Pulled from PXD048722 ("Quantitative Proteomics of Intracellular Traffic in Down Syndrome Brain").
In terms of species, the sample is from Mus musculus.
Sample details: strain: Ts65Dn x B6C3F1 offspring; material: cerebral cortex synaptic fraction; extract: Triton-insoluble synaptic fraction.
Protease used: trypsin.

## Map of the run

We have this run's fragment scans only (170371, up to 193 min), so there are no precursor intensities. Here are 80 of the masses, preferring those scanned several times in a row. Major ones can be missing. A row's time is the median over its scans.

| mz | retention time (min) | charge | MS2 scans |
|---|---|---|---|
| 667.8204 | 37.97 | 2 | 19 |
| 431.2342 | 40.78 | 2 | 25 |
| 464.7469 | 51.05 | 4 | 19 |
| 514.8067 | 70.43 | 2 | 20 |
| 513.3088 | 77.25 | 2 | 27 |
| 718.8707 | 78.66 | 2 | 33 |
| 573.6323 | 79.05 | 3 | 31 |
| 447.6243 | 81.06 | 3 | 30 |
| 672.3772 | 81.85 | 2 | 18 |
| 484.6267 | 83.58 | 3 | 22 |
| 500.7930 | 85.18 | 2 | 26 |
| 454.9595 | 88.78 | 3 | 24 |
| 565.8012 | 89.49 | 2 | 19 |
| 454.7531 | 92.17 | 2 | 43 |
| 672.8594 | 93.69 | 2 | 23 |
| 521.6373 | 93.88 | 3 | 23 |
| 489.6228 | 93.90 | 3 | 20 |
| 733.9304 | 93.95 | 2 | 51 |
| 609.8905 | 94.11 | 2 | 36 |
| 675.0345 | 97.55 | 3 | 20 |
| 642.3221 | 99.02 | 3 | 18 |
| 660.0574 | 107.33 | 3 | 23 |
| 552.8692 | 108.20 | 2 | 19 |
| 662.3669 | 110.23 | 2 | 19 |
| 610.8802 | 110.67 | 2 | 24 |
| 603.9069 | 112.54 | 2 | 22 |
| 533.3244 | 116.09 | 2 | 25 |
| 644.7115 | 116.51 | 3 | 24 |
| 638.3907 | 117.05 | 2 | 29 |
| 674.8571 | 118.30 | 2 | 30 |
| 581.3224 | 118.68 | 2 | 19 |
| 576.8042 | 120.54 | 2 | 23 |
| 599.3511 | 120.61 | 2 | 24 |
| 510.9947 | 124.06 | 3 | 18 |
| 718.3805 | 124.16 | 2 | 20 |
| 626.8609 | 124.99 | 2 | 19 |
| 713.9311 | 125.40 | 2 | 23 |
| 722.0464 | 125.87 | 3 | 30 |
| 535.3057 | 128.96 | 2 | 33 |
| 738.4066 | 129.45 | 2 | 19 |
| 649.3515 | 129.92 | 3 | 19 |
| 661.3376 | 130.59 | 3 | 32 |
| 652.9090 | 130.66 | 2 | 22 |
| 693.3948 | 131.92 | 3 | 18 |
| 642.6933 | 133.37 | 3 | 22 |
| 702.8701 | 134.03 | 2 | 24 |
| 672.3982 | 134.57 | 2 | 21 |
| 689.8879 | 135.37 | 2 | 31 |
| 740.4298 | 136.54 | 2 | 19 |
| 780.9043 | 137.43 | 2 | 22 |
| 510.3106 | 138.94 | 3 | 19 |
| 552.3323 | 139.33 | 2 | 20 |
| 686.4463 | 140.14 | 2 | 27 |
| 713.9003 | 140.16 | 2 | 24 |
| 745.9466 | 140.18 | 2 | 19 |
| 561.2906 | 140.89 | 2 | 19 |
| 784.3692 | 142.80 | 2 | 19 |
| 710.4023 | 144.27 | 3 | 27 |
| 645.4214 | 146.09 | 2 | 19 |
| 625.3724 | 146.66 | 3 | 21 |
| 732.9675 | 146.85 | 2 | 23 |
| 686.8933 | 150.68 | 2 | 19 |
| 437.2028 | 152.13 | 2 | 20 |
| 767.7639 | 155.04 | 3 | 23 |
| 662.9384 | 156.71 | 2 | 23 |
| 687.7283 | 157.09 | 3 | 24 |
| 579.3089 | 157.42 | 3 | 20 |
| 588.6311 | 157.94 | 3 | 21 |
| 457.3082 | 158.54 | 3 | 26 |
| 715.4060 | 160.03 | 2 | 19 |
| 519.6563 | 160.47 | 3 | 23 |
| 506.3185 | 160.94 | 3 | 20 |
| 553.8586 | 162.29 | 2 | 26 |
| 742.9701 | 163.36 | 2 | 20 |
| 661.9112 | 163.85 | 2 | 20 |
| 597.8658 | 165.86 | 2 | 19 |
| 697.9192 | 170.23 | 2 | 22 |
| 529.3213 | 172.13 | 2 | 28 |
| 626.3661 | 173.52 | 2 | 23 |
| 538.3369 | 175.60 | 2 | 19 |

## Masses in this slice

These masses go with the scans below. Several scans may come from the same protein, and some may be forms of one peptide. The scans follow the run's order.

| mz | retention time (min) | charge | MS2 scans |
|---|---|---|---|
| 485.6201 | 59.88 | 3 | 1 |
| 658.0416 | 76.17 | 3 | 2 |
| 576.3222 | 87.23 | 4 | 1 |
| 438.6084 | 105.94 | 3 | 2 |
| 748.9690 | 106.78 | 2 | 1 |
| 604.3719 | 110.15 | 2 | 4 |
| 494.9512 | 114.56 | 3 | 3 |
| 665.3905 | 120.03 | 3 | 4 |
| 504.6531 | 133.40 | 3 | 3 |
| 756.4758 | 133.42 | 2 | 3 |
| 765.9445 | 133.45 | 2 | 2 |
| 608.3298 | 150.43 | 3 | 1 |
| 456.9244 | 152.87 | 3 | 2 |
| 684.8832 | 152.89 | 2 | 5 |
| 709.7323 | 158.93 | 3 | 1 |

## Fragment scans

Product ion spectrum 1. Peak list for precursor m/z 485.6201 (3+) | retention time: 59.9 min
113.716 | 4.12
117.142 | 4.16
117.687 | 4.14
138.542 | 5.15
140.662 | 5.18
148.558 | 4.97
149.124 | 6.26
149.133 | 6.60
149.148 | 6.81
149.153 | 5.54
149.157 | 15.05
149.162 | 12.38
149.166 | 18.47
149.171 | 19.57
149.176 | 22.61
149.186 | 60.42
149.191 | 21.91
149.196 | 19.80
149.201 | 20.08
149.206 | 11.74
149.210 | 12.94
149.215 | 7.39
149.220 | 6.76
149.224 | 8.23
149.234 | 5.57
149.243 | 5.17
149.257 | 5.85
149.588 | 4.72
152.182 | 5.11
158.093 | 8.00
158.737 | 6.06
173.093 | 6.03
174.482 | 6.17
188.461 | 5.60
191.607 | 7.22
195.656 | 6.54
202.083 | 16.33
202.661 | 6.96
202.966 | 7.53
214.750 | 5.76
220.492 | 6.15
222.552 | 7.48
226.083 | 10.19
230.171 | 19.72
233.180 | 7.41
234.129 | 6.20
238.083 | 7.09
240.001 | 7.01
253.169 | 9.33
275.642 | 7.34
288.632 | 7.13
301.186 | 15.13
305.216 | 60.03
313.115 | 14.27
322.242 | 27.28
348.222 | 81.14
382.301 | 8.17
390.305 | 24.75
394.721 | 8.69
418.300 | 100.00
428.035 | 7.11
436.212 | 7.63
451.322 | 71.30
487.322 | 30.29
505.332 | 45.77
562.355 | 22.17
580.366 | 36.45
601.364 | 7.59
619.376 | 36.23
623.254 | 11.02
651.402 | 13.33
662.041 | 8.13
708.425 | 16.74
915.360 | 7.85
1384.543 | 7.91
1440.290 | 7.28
Annotated peaks: y(1) at 451.322, y(2) at 580.366, y(3) at 651.402, y(4) at 708.425, b(1) at 418.300, b(2) at 505.332, b(3) at 619.376, y(2)-H2O at 562.355, b(2)-H2O at 487.322, b(3)-H2O at 601.364, a(1) at 390.305, intact tag at 305.216
Top hit: (+304.21)-LSNQGAEK(+304.21)
Match probability: 0.99
From: Capping protein inhibiting regulator of actin like (Cracdl, E9Q3M9)

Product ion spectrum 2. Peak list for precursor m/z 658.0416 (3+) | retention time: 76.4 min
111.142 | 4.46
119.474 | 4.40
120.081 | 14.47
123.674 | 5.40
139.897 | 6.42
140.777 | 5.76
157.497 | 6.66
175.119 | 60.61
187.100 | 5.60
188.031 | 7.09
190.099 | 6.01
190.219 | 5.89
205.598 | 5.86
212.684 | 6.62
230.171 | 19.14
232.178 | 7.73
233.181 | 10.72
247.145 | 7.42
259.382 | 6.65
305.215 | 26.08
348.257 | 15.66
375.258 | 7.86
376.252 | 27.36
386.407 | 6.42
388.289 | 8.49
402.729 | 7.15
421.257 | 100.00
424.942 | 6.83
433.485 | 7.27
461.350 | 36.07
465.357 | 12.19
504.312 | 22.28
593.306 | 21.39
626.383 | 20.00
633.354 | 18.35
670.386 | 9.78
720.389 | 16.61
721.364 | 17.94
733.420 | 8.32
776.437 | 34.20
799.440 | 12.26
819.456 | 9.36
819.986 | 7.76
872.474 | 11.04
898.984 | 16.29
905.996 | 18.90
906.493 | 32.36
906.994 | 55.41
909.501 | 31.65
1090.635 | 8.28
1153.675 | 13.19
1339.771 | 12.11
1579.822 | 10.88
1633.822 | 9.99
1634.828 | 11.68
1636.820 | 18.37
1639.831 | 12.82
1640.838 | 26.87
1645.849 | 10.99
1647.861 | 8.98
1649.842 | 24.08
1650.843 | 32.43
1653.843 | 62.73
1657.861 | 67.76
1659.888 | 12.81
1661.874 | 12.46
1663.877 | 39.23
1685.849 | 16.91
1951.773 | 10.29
Annotated peaks: y(1) at 175.119, y(3) at 421.257, y(5) at 593.306, y(6) at 721.364, y(7) at 1153.675, y(9) at 1339.771, y(9)++ at 670.386, b(1) at 376.252, b(2) at 504.312, b(3) at 633.354, b(4) at 720.389, b(5) at 819.456, b(6)++ at 626.383, b(9)++ at 776.437, a(1) at 348.257, internal K(+304.21)QGD at 733.420, immonium F at 120.081, intact tag at 305.215
Top hit: (+304.21)-AQESVK(+304.21)QGDFVR
Match probability: 0.99
From: Capping protein inhibiting regulator of actin like (Cracdl, E9Q3M9)

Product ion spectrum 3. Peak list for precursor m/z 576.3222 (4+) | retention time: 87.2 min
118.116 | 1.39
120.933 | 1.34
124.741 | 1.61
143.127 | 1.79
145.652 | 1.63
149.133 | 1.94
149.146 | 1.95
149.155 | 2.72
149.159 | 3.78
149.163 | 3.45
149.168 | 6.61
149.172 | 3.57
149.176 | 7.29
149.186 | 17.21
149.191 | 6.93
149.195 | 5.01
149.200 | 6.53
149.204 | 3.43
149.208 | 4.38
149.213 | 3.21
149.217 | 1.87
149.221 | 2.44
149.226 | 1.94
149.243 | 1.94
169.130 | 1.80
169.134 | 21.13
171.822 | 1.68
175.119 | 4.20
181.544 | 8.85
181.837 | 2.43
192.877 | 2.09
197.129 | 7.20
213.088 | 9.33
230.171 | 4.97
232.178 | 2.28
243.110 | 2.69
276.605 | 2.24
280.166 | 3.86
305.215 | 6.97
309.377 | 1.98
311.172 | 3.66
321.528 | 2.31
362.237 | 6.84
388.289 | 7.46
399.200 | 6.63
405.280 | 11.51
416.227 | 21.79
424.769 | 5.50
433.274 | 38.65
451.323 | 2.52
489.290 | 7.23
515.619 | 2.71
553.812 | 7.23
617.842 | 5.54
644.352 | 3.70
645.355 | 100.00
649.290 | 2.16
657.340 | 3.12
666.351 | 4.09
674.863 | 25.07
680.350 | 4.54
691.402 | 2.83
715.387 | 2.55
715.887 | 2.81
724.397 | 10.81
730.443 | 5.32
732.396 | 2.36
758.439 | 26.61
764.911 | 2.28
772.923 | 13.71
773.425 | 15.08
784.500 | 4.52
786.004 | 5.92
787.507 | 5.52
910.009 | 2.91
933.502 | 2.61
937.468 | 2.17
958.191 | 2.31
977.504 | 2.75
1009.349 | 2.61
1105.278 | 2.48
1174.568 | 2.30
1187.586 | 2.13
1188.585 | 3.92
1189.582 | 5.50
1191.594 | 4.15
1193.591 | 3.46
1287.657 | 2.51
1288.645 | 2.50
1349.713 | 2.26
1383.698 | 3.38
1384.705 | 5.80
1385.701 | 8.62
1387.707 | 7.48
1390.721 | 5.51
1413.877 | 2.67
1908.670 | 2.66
Annotated peaks: y(1) at 175.119, y(4) at 416.227, y(5)++ at 424.769, y(6)++ at 489.290, y(7)++ at 553.812, y(8)++ at 617.842, y(9)++ at 674.863, y(10)++ at 724.397, y(11)++ at 772.923, y(11)+++ at 515.619, b(1) at 362.237, b(2) at 433.274, b(4) at 645.355, b(5) at 758.439, y(4)-NH3 at 399.200, y(9)-NH3++ at 666.351, y(10)-H2O++ at 715.387, y(10)-NH3++ at 715.887, a(2) at 405.280, a(5) at 730.443, internal PV-CO at 169.134, internal PV at 197.129, internal PD at 213.088, internal NQ at 243.110, internal PVN at 311.172, intact tag at 305.215, y(11)++ 13C at 773.425
Top hit: (+304.21)-GAPDLPVNQEEK(+304.21)PGSR
Match probability: 0.99
From: Capping protein inhibiting regulator of actin like (Cracdl, E9Q3M9)

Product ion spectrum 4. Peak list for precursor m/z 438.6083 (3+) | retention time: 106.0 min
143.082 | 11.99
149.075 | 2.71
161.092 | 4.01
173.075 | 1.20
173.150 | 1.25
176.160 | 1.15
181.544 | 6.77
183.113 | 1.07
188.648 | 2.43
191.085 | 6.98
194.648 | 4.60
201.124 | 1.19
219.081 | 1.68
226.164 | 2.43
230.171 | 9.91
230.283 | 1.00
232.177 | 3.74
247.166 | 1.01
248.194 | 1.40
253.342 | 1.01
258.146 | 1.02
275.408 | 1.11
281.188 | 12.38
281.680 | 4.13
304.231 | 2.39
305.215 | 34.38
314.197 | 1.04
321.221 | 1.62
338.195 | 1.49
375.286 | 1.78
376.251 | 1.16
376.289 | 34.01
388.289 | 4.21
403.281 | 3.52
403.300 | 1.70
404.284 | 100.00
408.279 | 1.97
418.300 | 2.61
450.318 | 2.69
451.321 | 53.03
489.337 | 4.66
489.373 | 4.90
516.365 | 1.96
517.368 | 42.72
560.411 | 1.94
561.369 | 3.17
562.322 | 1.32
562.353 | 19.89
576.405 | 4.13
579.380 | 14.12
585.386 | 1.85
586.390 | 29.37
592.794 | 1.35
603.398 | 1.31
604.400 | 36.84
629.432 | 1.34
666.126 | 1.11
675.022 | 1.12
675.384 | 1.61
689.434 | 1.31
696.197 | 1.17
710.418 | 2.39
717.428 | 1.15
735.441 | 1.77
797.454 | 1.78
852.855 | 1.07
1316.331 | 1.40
Annotated peaks: y(1) at 451.321, y(1)++ at 226.164, y(4) at 710.418, y(5) at 797.454, b(1) at 418.300, b(2) at 517.368, b(3) at 604.400, b(3)-H2O at 586.390, a(2) at 489.373, a(3) at 576.405, intact tag at 305.215
Top hit: (+304.21)-LVSCGVK(+304.21)
Match probability: 0.70
From: Echinoderm microtubule-associated protein-like 5 (Eml5, Q8BQM8), if the peptide is right

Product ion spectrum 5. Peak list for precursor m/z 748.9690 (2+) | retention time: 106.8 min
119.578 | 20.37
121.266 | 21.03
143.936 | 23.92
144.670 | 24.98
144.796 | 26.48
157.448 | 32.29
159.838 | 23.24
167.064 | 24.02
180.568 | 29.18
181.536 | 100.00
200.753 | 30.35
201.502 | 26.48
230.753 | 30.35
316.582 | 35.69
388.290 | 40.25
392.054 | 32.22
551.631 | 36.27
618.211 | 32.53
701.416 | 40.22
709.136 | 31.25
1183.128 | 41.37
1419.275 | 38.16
Annotated peaks: none made
Top hit: none found

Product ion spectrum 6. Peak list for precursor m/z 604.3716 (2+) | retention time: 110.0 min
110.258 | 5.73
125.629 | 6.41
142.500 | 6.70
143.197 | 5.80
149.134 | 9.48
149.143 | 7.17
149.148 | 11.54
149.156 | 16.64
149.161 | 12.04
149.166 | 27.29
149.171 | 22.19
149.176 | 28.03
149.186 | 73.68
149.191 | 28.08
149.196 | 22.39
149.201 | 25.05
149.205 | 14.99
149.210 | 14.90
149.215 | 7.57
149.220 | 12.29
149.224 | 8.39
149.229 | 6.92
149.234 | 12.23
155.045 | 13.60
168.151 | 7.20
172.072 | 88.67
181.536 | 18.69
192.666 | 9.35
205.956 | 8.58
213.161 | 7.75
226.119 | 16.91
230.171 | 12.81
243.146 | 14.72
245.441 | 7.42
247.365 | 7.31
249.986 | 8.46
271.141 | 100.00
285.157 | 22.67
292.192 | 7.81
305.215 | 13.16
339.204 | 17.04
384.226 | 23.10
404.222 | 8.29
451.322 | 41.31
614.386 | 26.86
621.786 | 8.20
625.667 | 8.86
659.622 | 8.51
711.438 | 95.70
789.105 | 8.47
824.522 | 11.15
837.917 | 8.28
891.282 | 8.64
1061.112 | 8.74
Annotated peaks: y(1) at 451.322, y(2) at 614.386, y(3) at 711.438, y(4) at 824.522, b(2) at 172.072, b(3) at 271.141, b(4) at 384.226, b(2)-NH3 at 155.045, a(3) at 243.146, internal VI at 213.161, intact tag at 305.215
Top hit: GNVIIPYK(+304.21)
Match probability: 0.99
From: Sodium/calcium exchanger 1 (Slc8a1, P70414)

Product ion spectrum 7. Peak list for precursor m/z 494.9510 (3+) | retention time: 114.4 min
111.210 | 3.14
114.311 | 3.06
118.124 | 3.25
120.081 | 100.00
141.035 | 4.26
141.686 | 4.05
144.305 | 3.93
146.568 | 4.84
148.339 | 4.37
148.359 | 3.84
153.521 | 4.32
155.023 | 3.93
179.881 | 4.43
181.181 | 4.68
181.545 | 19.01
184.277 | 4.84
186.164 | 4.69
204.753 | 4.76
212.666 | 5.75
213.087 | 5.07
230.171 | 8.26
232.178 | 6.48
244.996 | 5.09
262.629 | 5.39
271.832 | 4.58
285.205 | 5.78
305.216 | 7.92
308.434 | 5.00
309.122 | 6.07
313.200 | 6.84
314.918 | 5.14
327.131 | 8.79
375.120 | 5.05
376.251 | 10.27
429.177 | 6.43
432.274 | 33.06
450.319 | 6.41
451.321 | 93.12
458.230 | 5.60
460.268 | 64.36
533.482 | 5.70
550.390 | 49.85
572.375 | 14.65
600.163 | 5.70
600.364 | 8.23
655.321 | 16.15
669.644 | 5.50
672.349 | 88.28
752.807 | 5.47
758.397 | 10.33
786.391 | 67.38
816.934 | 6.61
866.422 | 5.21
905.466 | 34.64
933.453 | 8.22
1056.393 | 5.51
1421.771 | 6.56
Annotated peaks: y(1) at 451.321, y(2) at 550.390, b(3) at 313.200, b(4) at 460.268, b(6) at 672.349, b(7) at 786.391, b(8) at 933.453, b(6)-NH3 at 655.321, b(8)-H2O++ at 458.230, a(3) at 285.205, a(4) at 432.274, a(7) at 758.397, a(8) at 905.466, internal PD at 213.087, internal PDN at 327.131, immonium F at 120.081, intact tag at 305.216
Top hit: RGVFPDNFVK(+304.21)
Match probability: 0.99
From: SH3 domain-containing kinase-binding protein 1 (Sh3kbp1, Q8R550)

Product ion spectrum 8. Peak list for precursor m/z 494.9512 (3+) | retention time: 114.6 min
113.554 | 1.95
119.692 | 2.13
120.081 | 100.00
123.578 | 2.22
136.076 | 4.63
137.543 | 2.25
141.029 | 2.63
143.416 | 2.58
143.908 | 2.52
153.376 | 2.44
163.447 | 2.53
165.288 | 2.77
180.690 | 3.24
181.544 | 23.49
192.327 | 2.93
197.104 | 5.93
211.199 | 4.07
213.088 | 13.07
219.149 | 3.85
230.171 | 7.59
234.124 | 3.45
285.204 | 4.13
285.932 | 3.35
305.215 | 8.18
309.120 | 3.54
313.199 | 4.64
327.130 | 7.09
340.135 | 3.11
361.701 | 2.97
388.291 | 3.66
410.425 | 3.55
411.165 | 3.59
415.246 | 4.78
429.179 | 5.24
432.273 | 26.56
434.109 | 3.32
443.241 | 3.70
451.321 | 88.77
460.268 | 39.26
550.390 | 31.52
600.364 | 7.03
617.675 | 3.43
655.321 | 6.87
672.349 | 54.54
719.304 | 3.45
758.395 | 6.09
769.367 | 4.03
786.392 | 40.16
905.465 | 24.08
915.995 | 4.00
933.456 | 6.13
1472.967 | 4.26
Same precursor as scan 7 and at about the same time. The peaks in common include scan 7's b(3), b(4), b(6), b(7), b(8), y(1) and y(2).
Annotated peaks: y(1) at 451.321, y(2) at 550.390, b(3) at 313.199, b(4) at 460.268, b(6) at 672.349, b(7) at 786.392, b(8) at 933.456, b(2)-NH3 at 197.104, b(4)-NH3 at 443.241, b(6)-NH3 at 655.321, b(7)-NH3 at 769.367, a(3) at 285.204, a(4) at 432.273, a(7) at 758.395, a(8) at 905.465, internal PD at 213.088, internal PDN at 327.130, immonium F at 120.081, intact tag at 305.215
Top hit: RGVFPDNFVK(+304.21)
Match probability: 0.99
From: SH3 domain-containing kinase-binding protein 1 (Sh3kbp1, Q8R550)

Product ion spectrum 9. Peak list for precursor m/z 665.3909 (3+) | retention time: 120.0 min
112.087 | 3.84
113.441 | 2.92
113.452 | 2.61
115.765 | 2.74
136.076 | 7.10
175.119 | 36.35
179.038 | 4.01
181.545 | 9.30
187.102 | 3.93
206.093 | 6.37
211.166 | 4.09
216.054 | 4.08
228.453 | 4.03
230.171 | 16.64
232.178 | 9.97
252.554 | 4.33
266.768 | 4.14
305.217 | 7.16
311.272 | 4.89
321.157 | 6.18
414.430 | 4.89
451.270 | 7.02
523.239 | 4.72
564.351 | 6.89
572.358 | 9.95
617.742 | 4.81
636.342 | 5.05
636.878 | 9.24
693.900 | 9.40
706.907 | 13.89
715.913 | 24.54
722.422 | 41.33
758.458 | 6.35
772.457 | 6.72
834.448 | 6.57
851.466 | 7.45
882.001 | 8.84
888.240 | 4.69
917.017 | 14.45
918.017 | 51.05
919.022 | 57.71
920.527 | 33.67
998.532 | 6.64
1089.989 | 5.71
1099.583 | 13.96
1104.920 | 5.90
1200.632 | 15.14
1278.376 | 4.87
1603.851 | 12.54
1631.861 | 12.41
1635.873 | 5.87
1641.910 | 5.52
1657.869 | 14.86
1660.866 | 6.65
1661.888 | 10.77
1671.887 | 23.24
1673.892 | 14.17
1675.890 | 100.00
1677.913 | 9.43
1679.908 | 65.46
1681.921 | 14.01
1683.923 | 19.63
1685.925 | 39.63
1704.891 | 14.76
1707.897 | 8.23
Annotated peaks: y(1) at 175.119, y(3) at 451.270, y(4) at 564.351, y(6) at 722.422, y(7) at 851.466, y(8) at 998.532, y(9) at 1099.583, y(10) at 1200.632, b(5)++ at 572.358, b(6)++ at 636.878, b(8)++ at 715.913, b(9)++ at 772.457, y(2)-NH3 at 321.157, b(8)-H2O++ at 706.907, immonium R-NH3 at 112.087, immonium Y at 136.076, intact tag at 305.217
Top hit: (+304.21)-GK(+304.21)TTFEGTILYR
Match probability: 0.99
From: SH3 domain-containing kinase-binding protein 1 (Sh3kbp1, Q8R550)

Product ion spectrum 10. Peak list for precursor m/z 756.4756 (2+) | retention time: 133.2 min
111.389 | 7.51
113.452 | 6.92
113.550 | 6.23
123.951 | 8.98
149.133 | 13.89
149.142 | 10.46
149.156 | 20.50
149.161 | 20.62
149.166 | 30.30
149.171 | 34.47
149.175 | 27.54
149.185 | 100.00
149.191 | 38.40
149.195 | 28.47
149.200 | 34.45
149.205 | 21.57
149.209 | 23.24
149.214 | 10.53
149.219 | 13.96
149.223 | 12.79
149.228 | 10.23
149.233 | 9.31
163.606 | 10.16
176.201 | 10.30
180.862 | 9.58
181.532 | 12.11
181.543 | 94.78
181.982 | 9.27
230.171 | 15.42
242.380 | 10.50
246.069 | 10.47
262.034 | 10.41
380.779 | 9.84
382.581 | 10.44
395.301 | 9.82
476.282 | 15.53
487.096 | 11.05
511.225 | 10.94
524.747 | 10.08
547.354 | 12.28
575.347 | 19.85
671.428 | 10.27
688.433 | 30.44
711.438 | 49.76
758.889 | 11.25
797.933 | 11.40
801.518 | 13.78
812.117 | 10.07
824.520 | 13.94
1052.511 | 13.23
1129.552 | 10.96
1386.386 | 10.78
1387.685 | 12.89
Against scan 6, this peptide measures about 304.21 Da heavier. Recurring here: that scan's y(3) and y(4). Shifted by that mass: scan 6's b(2) to 476.282, b(3) to 575.347, b(4) to 688.433.
Annotated peaks: y(3) at 711.438, y(4) at 824.520, b(2) at 476.282, b(3) at 575.347, b(4) at 688.433, b(5) at 801.518, a(3) at 547.354
Top hit: (+304.21)-GNVIIPYK(+304.21)
Match probability: 0.98
From: Sodium/calcium exchanger 1 (Slc8a1, P70414)

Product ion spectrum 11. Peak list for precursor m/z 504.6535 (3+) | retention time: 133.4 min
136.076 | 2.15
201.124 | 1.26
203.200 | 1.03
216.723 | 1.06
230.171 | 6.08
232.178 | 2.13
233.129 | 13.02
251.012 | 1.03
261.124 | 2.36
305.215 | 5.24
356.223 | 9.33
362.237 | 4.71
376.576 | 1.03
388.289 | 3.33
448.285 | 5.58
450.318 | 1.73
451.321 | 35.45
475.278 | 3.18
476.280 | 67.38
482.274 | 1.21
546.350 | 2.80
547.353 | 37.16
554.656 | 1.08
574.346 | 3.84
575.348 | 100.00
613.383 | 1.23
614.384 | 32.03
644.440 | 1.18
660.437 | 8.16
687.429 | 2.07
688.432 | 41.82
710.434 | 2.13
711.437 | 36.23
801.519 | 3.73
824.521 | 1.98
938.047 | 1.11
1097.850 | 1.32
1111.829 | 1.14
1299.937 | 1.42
Same neutral mass as scan 10, at another charge and at about the same time. Recurring here: that scan's b(2), b(3), b(4), b(5), y(3) and y(4).
Annotated peaks: y(1) at 451.321, y(2) at 614.384, y(3) at 711.437, y(3)++ at 356.223, y(4) at 824.521, b(1) at 362.237, b(2) at 476.280, b(3) at 575.348, b(4) at 688.432, b(5) at 801.519, a(2) at 448.285, a(3) at 547.353, a(4) at 660.437, internal PY-CO at 233.129, internal PY at 261.124, immonium Y at 136.076, intact tag at 305.215
Top hit: (+304.21)-GNVIIPYK(+304.21)
Match probability: 0.99
From: Sodium/calcium exchanger 1 (Slc8a1, P70414)

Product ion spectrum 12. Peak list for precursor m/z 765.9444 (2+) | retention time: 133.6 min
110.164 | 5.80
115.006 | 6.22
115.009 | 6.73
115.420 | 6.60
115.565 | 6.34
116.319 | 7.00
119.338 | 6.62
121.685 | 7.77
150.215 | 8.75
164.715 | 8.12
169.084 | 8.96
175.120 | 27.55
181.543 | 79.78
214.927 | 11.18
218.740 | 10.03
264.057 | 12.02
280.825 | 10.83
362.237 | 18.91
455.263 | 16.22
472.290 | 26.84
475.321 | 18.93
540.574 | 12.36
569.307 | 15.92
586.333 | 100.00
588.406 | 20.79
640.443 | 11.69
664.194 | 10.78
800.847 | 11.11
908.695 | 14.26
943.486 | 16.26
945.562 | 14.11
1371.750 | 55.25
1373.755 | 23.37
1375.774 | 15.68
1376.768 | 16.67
Annotated peaks: y(1) at 175.120, y(4) at 472.290, y(5) at 586.333, y(8) at 943.486, b(1) at 362.237, b(2) at 475.321, b(3) at 588.406, b(6) at 945.562, y(4)-NH3 at 455.263, y(5)-NH3 at 569.307
Top hit: (+304.21)-GLLLEDNPSIR
Match probability: 0.99
From: Echinoderm microtubule-associated protein-like 5 (Eml5, Q8BQM8) (or a close relative)

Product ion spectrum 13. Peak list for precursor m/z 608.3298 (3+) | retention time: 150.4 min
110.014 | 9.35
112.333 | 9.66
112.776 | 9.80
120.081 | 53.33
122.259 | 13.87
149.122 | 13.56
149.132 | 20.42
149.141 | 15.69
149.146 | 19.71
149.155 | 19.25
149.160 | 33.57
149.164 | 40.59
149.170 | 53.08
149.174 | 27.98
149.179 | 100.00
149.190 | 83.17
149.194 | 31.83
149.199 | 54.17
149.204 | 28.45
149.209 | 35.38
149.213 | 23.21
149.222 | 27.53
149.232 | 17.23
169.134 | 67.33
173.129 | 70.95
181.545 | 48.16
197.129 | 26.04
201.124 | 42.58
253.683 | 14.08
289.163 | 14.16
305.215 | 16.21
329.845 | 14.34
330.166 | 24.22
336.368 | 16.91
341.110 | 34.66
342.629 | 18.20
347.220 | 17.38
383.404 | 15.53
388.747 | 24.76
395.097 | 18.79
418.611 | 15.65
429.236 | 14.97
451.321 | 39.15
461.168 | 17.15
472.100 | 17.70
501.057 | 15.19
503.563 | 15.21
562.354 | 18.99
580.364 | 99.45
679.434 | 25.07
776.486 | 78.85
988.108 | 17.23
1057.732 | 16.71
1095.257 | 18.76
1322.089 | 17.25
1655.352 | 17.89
Annotated peaks: y(1) at 451.321, y(2) at 580.364, y(3) at 679.434, y(4) at 776.486, y(4)++ at 388.747, b(2) at 201.124, b(3) at 330.166, b(4) at 429.236, y(2)-H2O at 562.354, a(2) at 173.129, immonium F at 120.081, intact tag at 305.215
Top hit: SIEVENDFLPVEK(+304.21)
Match probability: 0.99
From: SH3 domain-containing kinase-binding protein 1 (Sh3kbp1, Q8R550)

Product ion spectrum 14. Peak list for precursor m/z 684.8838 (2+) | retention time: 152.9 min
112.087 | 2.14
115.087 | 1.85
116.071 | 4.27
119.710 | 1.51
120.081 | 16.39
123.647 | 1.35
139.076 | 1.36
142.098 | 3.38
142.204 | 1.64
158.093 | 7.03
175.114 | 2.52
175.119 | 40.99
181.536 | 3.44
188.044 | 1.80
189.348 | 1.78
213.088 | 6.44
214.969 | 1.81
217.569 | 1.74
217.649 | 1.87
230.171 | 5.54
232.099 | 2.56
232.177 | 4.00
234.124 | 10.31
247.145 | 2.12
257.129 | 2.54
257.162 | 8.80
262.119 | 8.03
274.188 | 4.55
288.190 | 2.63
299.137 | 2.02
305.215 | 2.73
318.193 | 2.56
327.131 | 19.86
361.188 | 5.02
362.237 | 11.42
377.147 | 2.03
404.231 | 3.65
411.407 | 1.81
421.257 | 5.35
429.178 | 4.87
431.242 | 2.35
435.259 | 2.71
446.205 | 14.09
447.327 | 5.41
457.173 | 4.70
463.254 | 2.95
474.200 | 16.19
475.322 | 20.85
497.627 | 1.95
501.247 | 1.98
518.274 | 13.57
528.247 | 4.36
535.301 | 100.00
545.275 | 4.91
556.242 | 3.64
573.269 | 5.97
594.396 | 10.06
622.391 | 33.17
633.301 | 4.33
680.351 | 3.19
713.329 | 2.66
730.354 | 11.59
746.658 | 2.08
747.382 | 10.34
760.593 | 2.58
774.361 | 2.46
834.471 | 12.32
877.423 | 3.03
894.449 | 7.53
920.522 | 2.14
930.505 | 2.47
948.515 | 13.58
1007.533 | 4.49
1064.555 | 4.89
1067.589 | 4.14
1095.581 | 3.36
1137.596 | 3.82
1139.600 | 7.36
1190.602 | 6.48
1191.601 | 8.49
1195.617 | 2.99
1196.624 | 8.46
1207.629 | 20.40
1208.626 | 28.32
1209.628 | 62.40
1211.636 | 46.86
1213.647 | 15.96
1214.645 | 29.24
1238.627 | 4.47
Annotated peaks: y(1) at 175.119, y(2) at 274.188, y(3) at 421.257, y(4) at 535.301, y(6) at 747.382, y(7) at 894.449, y(8) at 1007.533, b(1) at 362.237, b(2) at 475.322, b(3) at 622.391, b(5) at 834.471, b(6) at 948.515, b(7) at 1095.581, y(1)-NH3 at 158.093, y(2)-NH3 at 257.162, y(3)-NH3 at 404.231, y(4)-NH3 at 518.274, y(5)-NH3 at 633.301, y(6)-NH3 at 730.354, y(7)-NH3 at 877.423, b(6)-H2O at 930.505, a(2) at 447.327, a(3) at 594.396, a(6) at 920.522, a(7) at 1067.589, internal PD at 213.088, internal NF-CO at 234.124, internal FV at 247.145, internal NF at 262.119, internal PDN at 327.131, internal NFV at 361.188, internal DNF at 377.147, internal FPDN at 474.200, internal PDNFV at 573.269, immonium R-NH3 at 112.087, immonium F at 120.081, intact tag at 305.215
Top hit: (+304.21)-GLFPDNFVR
Match probability: 0.99
From: SH3 domain-containing kinase-binding protein 1 (Sh3kbp1, Q8R550)

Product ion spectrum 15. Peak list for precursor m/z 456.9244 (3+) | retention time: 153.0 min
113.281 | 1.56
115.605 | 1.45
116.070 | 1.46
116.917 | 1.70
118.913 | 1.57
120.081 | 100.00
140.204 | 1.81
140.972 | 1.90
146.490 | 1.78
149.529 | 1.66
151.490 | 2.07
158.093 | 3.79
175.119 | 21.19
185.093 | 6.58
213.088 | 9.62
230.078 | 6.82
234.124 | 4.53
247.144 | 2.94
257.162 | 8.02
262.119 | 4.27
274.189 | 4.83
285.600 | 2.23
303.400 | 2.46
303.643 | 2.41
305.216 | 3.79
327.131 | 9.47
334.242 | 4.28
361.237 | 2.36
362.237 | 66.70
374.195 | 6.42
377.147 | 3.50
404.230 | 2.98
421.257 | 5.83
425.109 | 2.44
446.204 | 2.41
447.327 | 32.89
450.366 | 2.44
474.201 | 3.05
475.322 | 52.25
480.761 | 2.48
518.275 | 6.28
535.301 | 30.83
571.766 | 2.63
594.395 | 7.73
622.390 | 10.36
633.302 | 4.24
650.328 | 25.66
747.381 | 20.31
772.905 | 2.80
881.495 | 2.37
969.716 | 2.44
The same neutral mass as scan 14, in a different charge state and at about the same time. The peaks in common include that scan's b(1), b(2), b(3), y(1), y(2), y(3), y(4) and y(6).
Annotated peaks: y(1) at 175.119, y(2) at 274.189, y(3) at 421.257, y(4) at 535.301, y(5) at 650.328, y(6) at 747.381, y(6)++ at 374.195, b(1) at 362.237, b(2) at 475.322, b(3) at 622.390, y(1)-NH3 at 158.093, y(2)-NH3 at 257.162, y(3)-NH3 at 404.230, y(4)-NH3 at 518.275, y(5)-NH3 at 633.302, a(1) at 334.242, a(2) at 447.327, a(3) at 594.395, internal PD-CO at 185.093, internal PD at 213.088, internal DN at 230.078, internal NF-CO at 234.124, internal FV at 247.144, internal NF at 262.119, internal PDN at 327.131, internal DNF at 377.147, internal FPDN at 474.201, immonium F at 120.081, intact tag at 305.216
Top hit: (+304.21)-GLFPDNFVR
Match probability: 0.99
From: SH3 domain-containing kinase-binding protein 1 (Sh3kbp1, Q8R550)

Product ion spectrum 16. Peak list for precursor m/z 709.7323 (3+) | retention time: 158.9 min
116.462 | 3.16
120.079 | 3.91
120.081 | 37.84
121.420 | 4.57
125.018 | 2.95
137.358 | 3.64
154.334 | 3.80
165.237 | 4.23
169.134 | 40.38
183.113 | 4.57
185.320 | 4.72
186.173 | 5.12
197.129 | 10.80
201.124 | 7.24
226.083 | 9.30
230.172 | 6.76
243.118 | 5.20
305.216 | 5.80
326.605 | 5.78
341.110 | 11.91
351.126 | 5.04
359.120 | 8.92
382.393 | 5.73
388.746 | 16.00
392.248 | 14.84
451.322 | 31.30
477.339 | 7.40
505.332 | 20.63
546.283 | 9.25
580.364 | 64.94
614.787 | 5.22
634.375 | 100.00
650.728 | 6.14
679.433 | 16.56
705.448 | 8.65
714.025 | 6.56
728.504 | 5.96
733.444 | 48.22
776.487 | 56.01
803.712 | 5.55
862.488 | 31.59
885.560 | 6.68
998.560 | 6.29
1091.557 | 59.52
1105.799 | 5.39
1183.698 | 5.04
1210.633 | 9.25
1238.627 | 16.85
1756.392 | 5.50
Against scan 13, the neutral mass is about 304.21 Da heavier. Shared peaks include that scan's y(1), y(2), y(3), y(4) and y(4)++. Moved by the same mass: that scan's b(2) to 505.332, b(3) to 634.375, b(4) to 733.444.
Annotated peaks: y(1) at 451.322, y(2) at 580.364, y(3) at 679.433, y(4) at 776.487, y(4)++ at 388.746, b(1) at 392.248, b(2) at 505.332, b(3) at 634.375, b(4) at 733.444, b(5) at 862.488, b(7) at 1091.557, b(8) at 1238.627, a(2) at 477.339, a(4) at 705.448, a(8) at 1210.633, internal PV-CO at 169.134, internal PV at 197.129, internal END-H2O at 341.110, internal END at 359.120, immonium F at 120.081, intact tag at 305.216
Top hit: (+304.21)-SIEVENDFLPVEK(+304.21)
Match probability: 0.99
From: SH3 domain-containing kinase-binding protein 1 (Sh3kbp1, Q8R550)

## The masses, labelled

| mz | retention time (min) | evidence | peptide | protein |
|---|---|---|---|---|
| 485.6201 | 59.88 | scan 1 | (+304.21)-LSNQGAEK(+304.21) | Cracdl |
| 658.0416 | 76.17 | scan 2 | (+304.21)-AQESVK(+304.21)QGDFVR | Cracdl |
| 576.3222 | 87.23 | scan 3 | (+304.21)-GAPDLPVNQEEK(+304.21)PGSR | Cracdl |
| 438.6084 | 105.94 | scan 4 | (+304.21)-LVSCGVK(+304.21) (uncertain) | Eml5, if the peptide is right |
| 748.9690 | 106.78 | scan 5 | not assigned | - |
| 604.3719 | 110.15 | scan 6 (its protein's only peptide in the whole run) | GNVIIPYK(+304.21) | Slc8a1 (rests on one peptide) |
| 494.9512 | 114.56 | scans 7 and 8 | RGVFPDNFVK(+304.21) | Sh3kbp1 |
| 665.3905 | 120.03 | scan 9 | (+304.21)-GK(+304.21)TTFEGTILYR | Sh3kbp1 |
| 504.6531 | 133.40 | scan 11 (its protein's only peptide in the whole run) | (+304.21)-GNVIIPYK(+304.21) | Slc8a1 (rests on one peptide) |
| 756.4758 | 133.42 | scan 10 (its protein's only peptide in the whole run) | (+304.21)-GNVIIPYK(+304.21) | Slc8a1 (rests on one peptide) |
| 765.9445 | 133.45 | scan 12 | (+304.21)-GLLLEDNPSIR | Eml5 (or a close relative) |
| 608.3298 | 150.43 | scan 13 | SIEVENDFLPVEK(+304.21) | Sh3kbp1 |
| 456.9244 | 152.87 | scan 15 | (+304.21)-GLFPDNFVR | Sh3kbp1 |
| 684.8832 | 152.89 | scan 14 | (+304.21)-GLFPDNFVR | Sh3kbp1 |
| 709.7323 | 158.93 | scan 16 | (+304.21)-SIEVENDFLPVEK(+304.21) | Sh3kbp1 |

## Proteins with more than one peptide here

- Scans 1, 2 and 3: 3 peptides of Capping protein inhibiting regulator of actin like (Cracdl, E9Q3M9). These scans cover residues 1013-1020, 1049-1064 and 1080-1091 of its 1175 residues.
- Scans 7, 8, 9, 13, 14, 15 and 16: 4 peptides of SH3 domain-containing kinase-binding protein 1 (Sh3kbp1, Q8R550). These scans cover residues 46-54, 193-204, 274-286 and 359-368 of its 709 residues.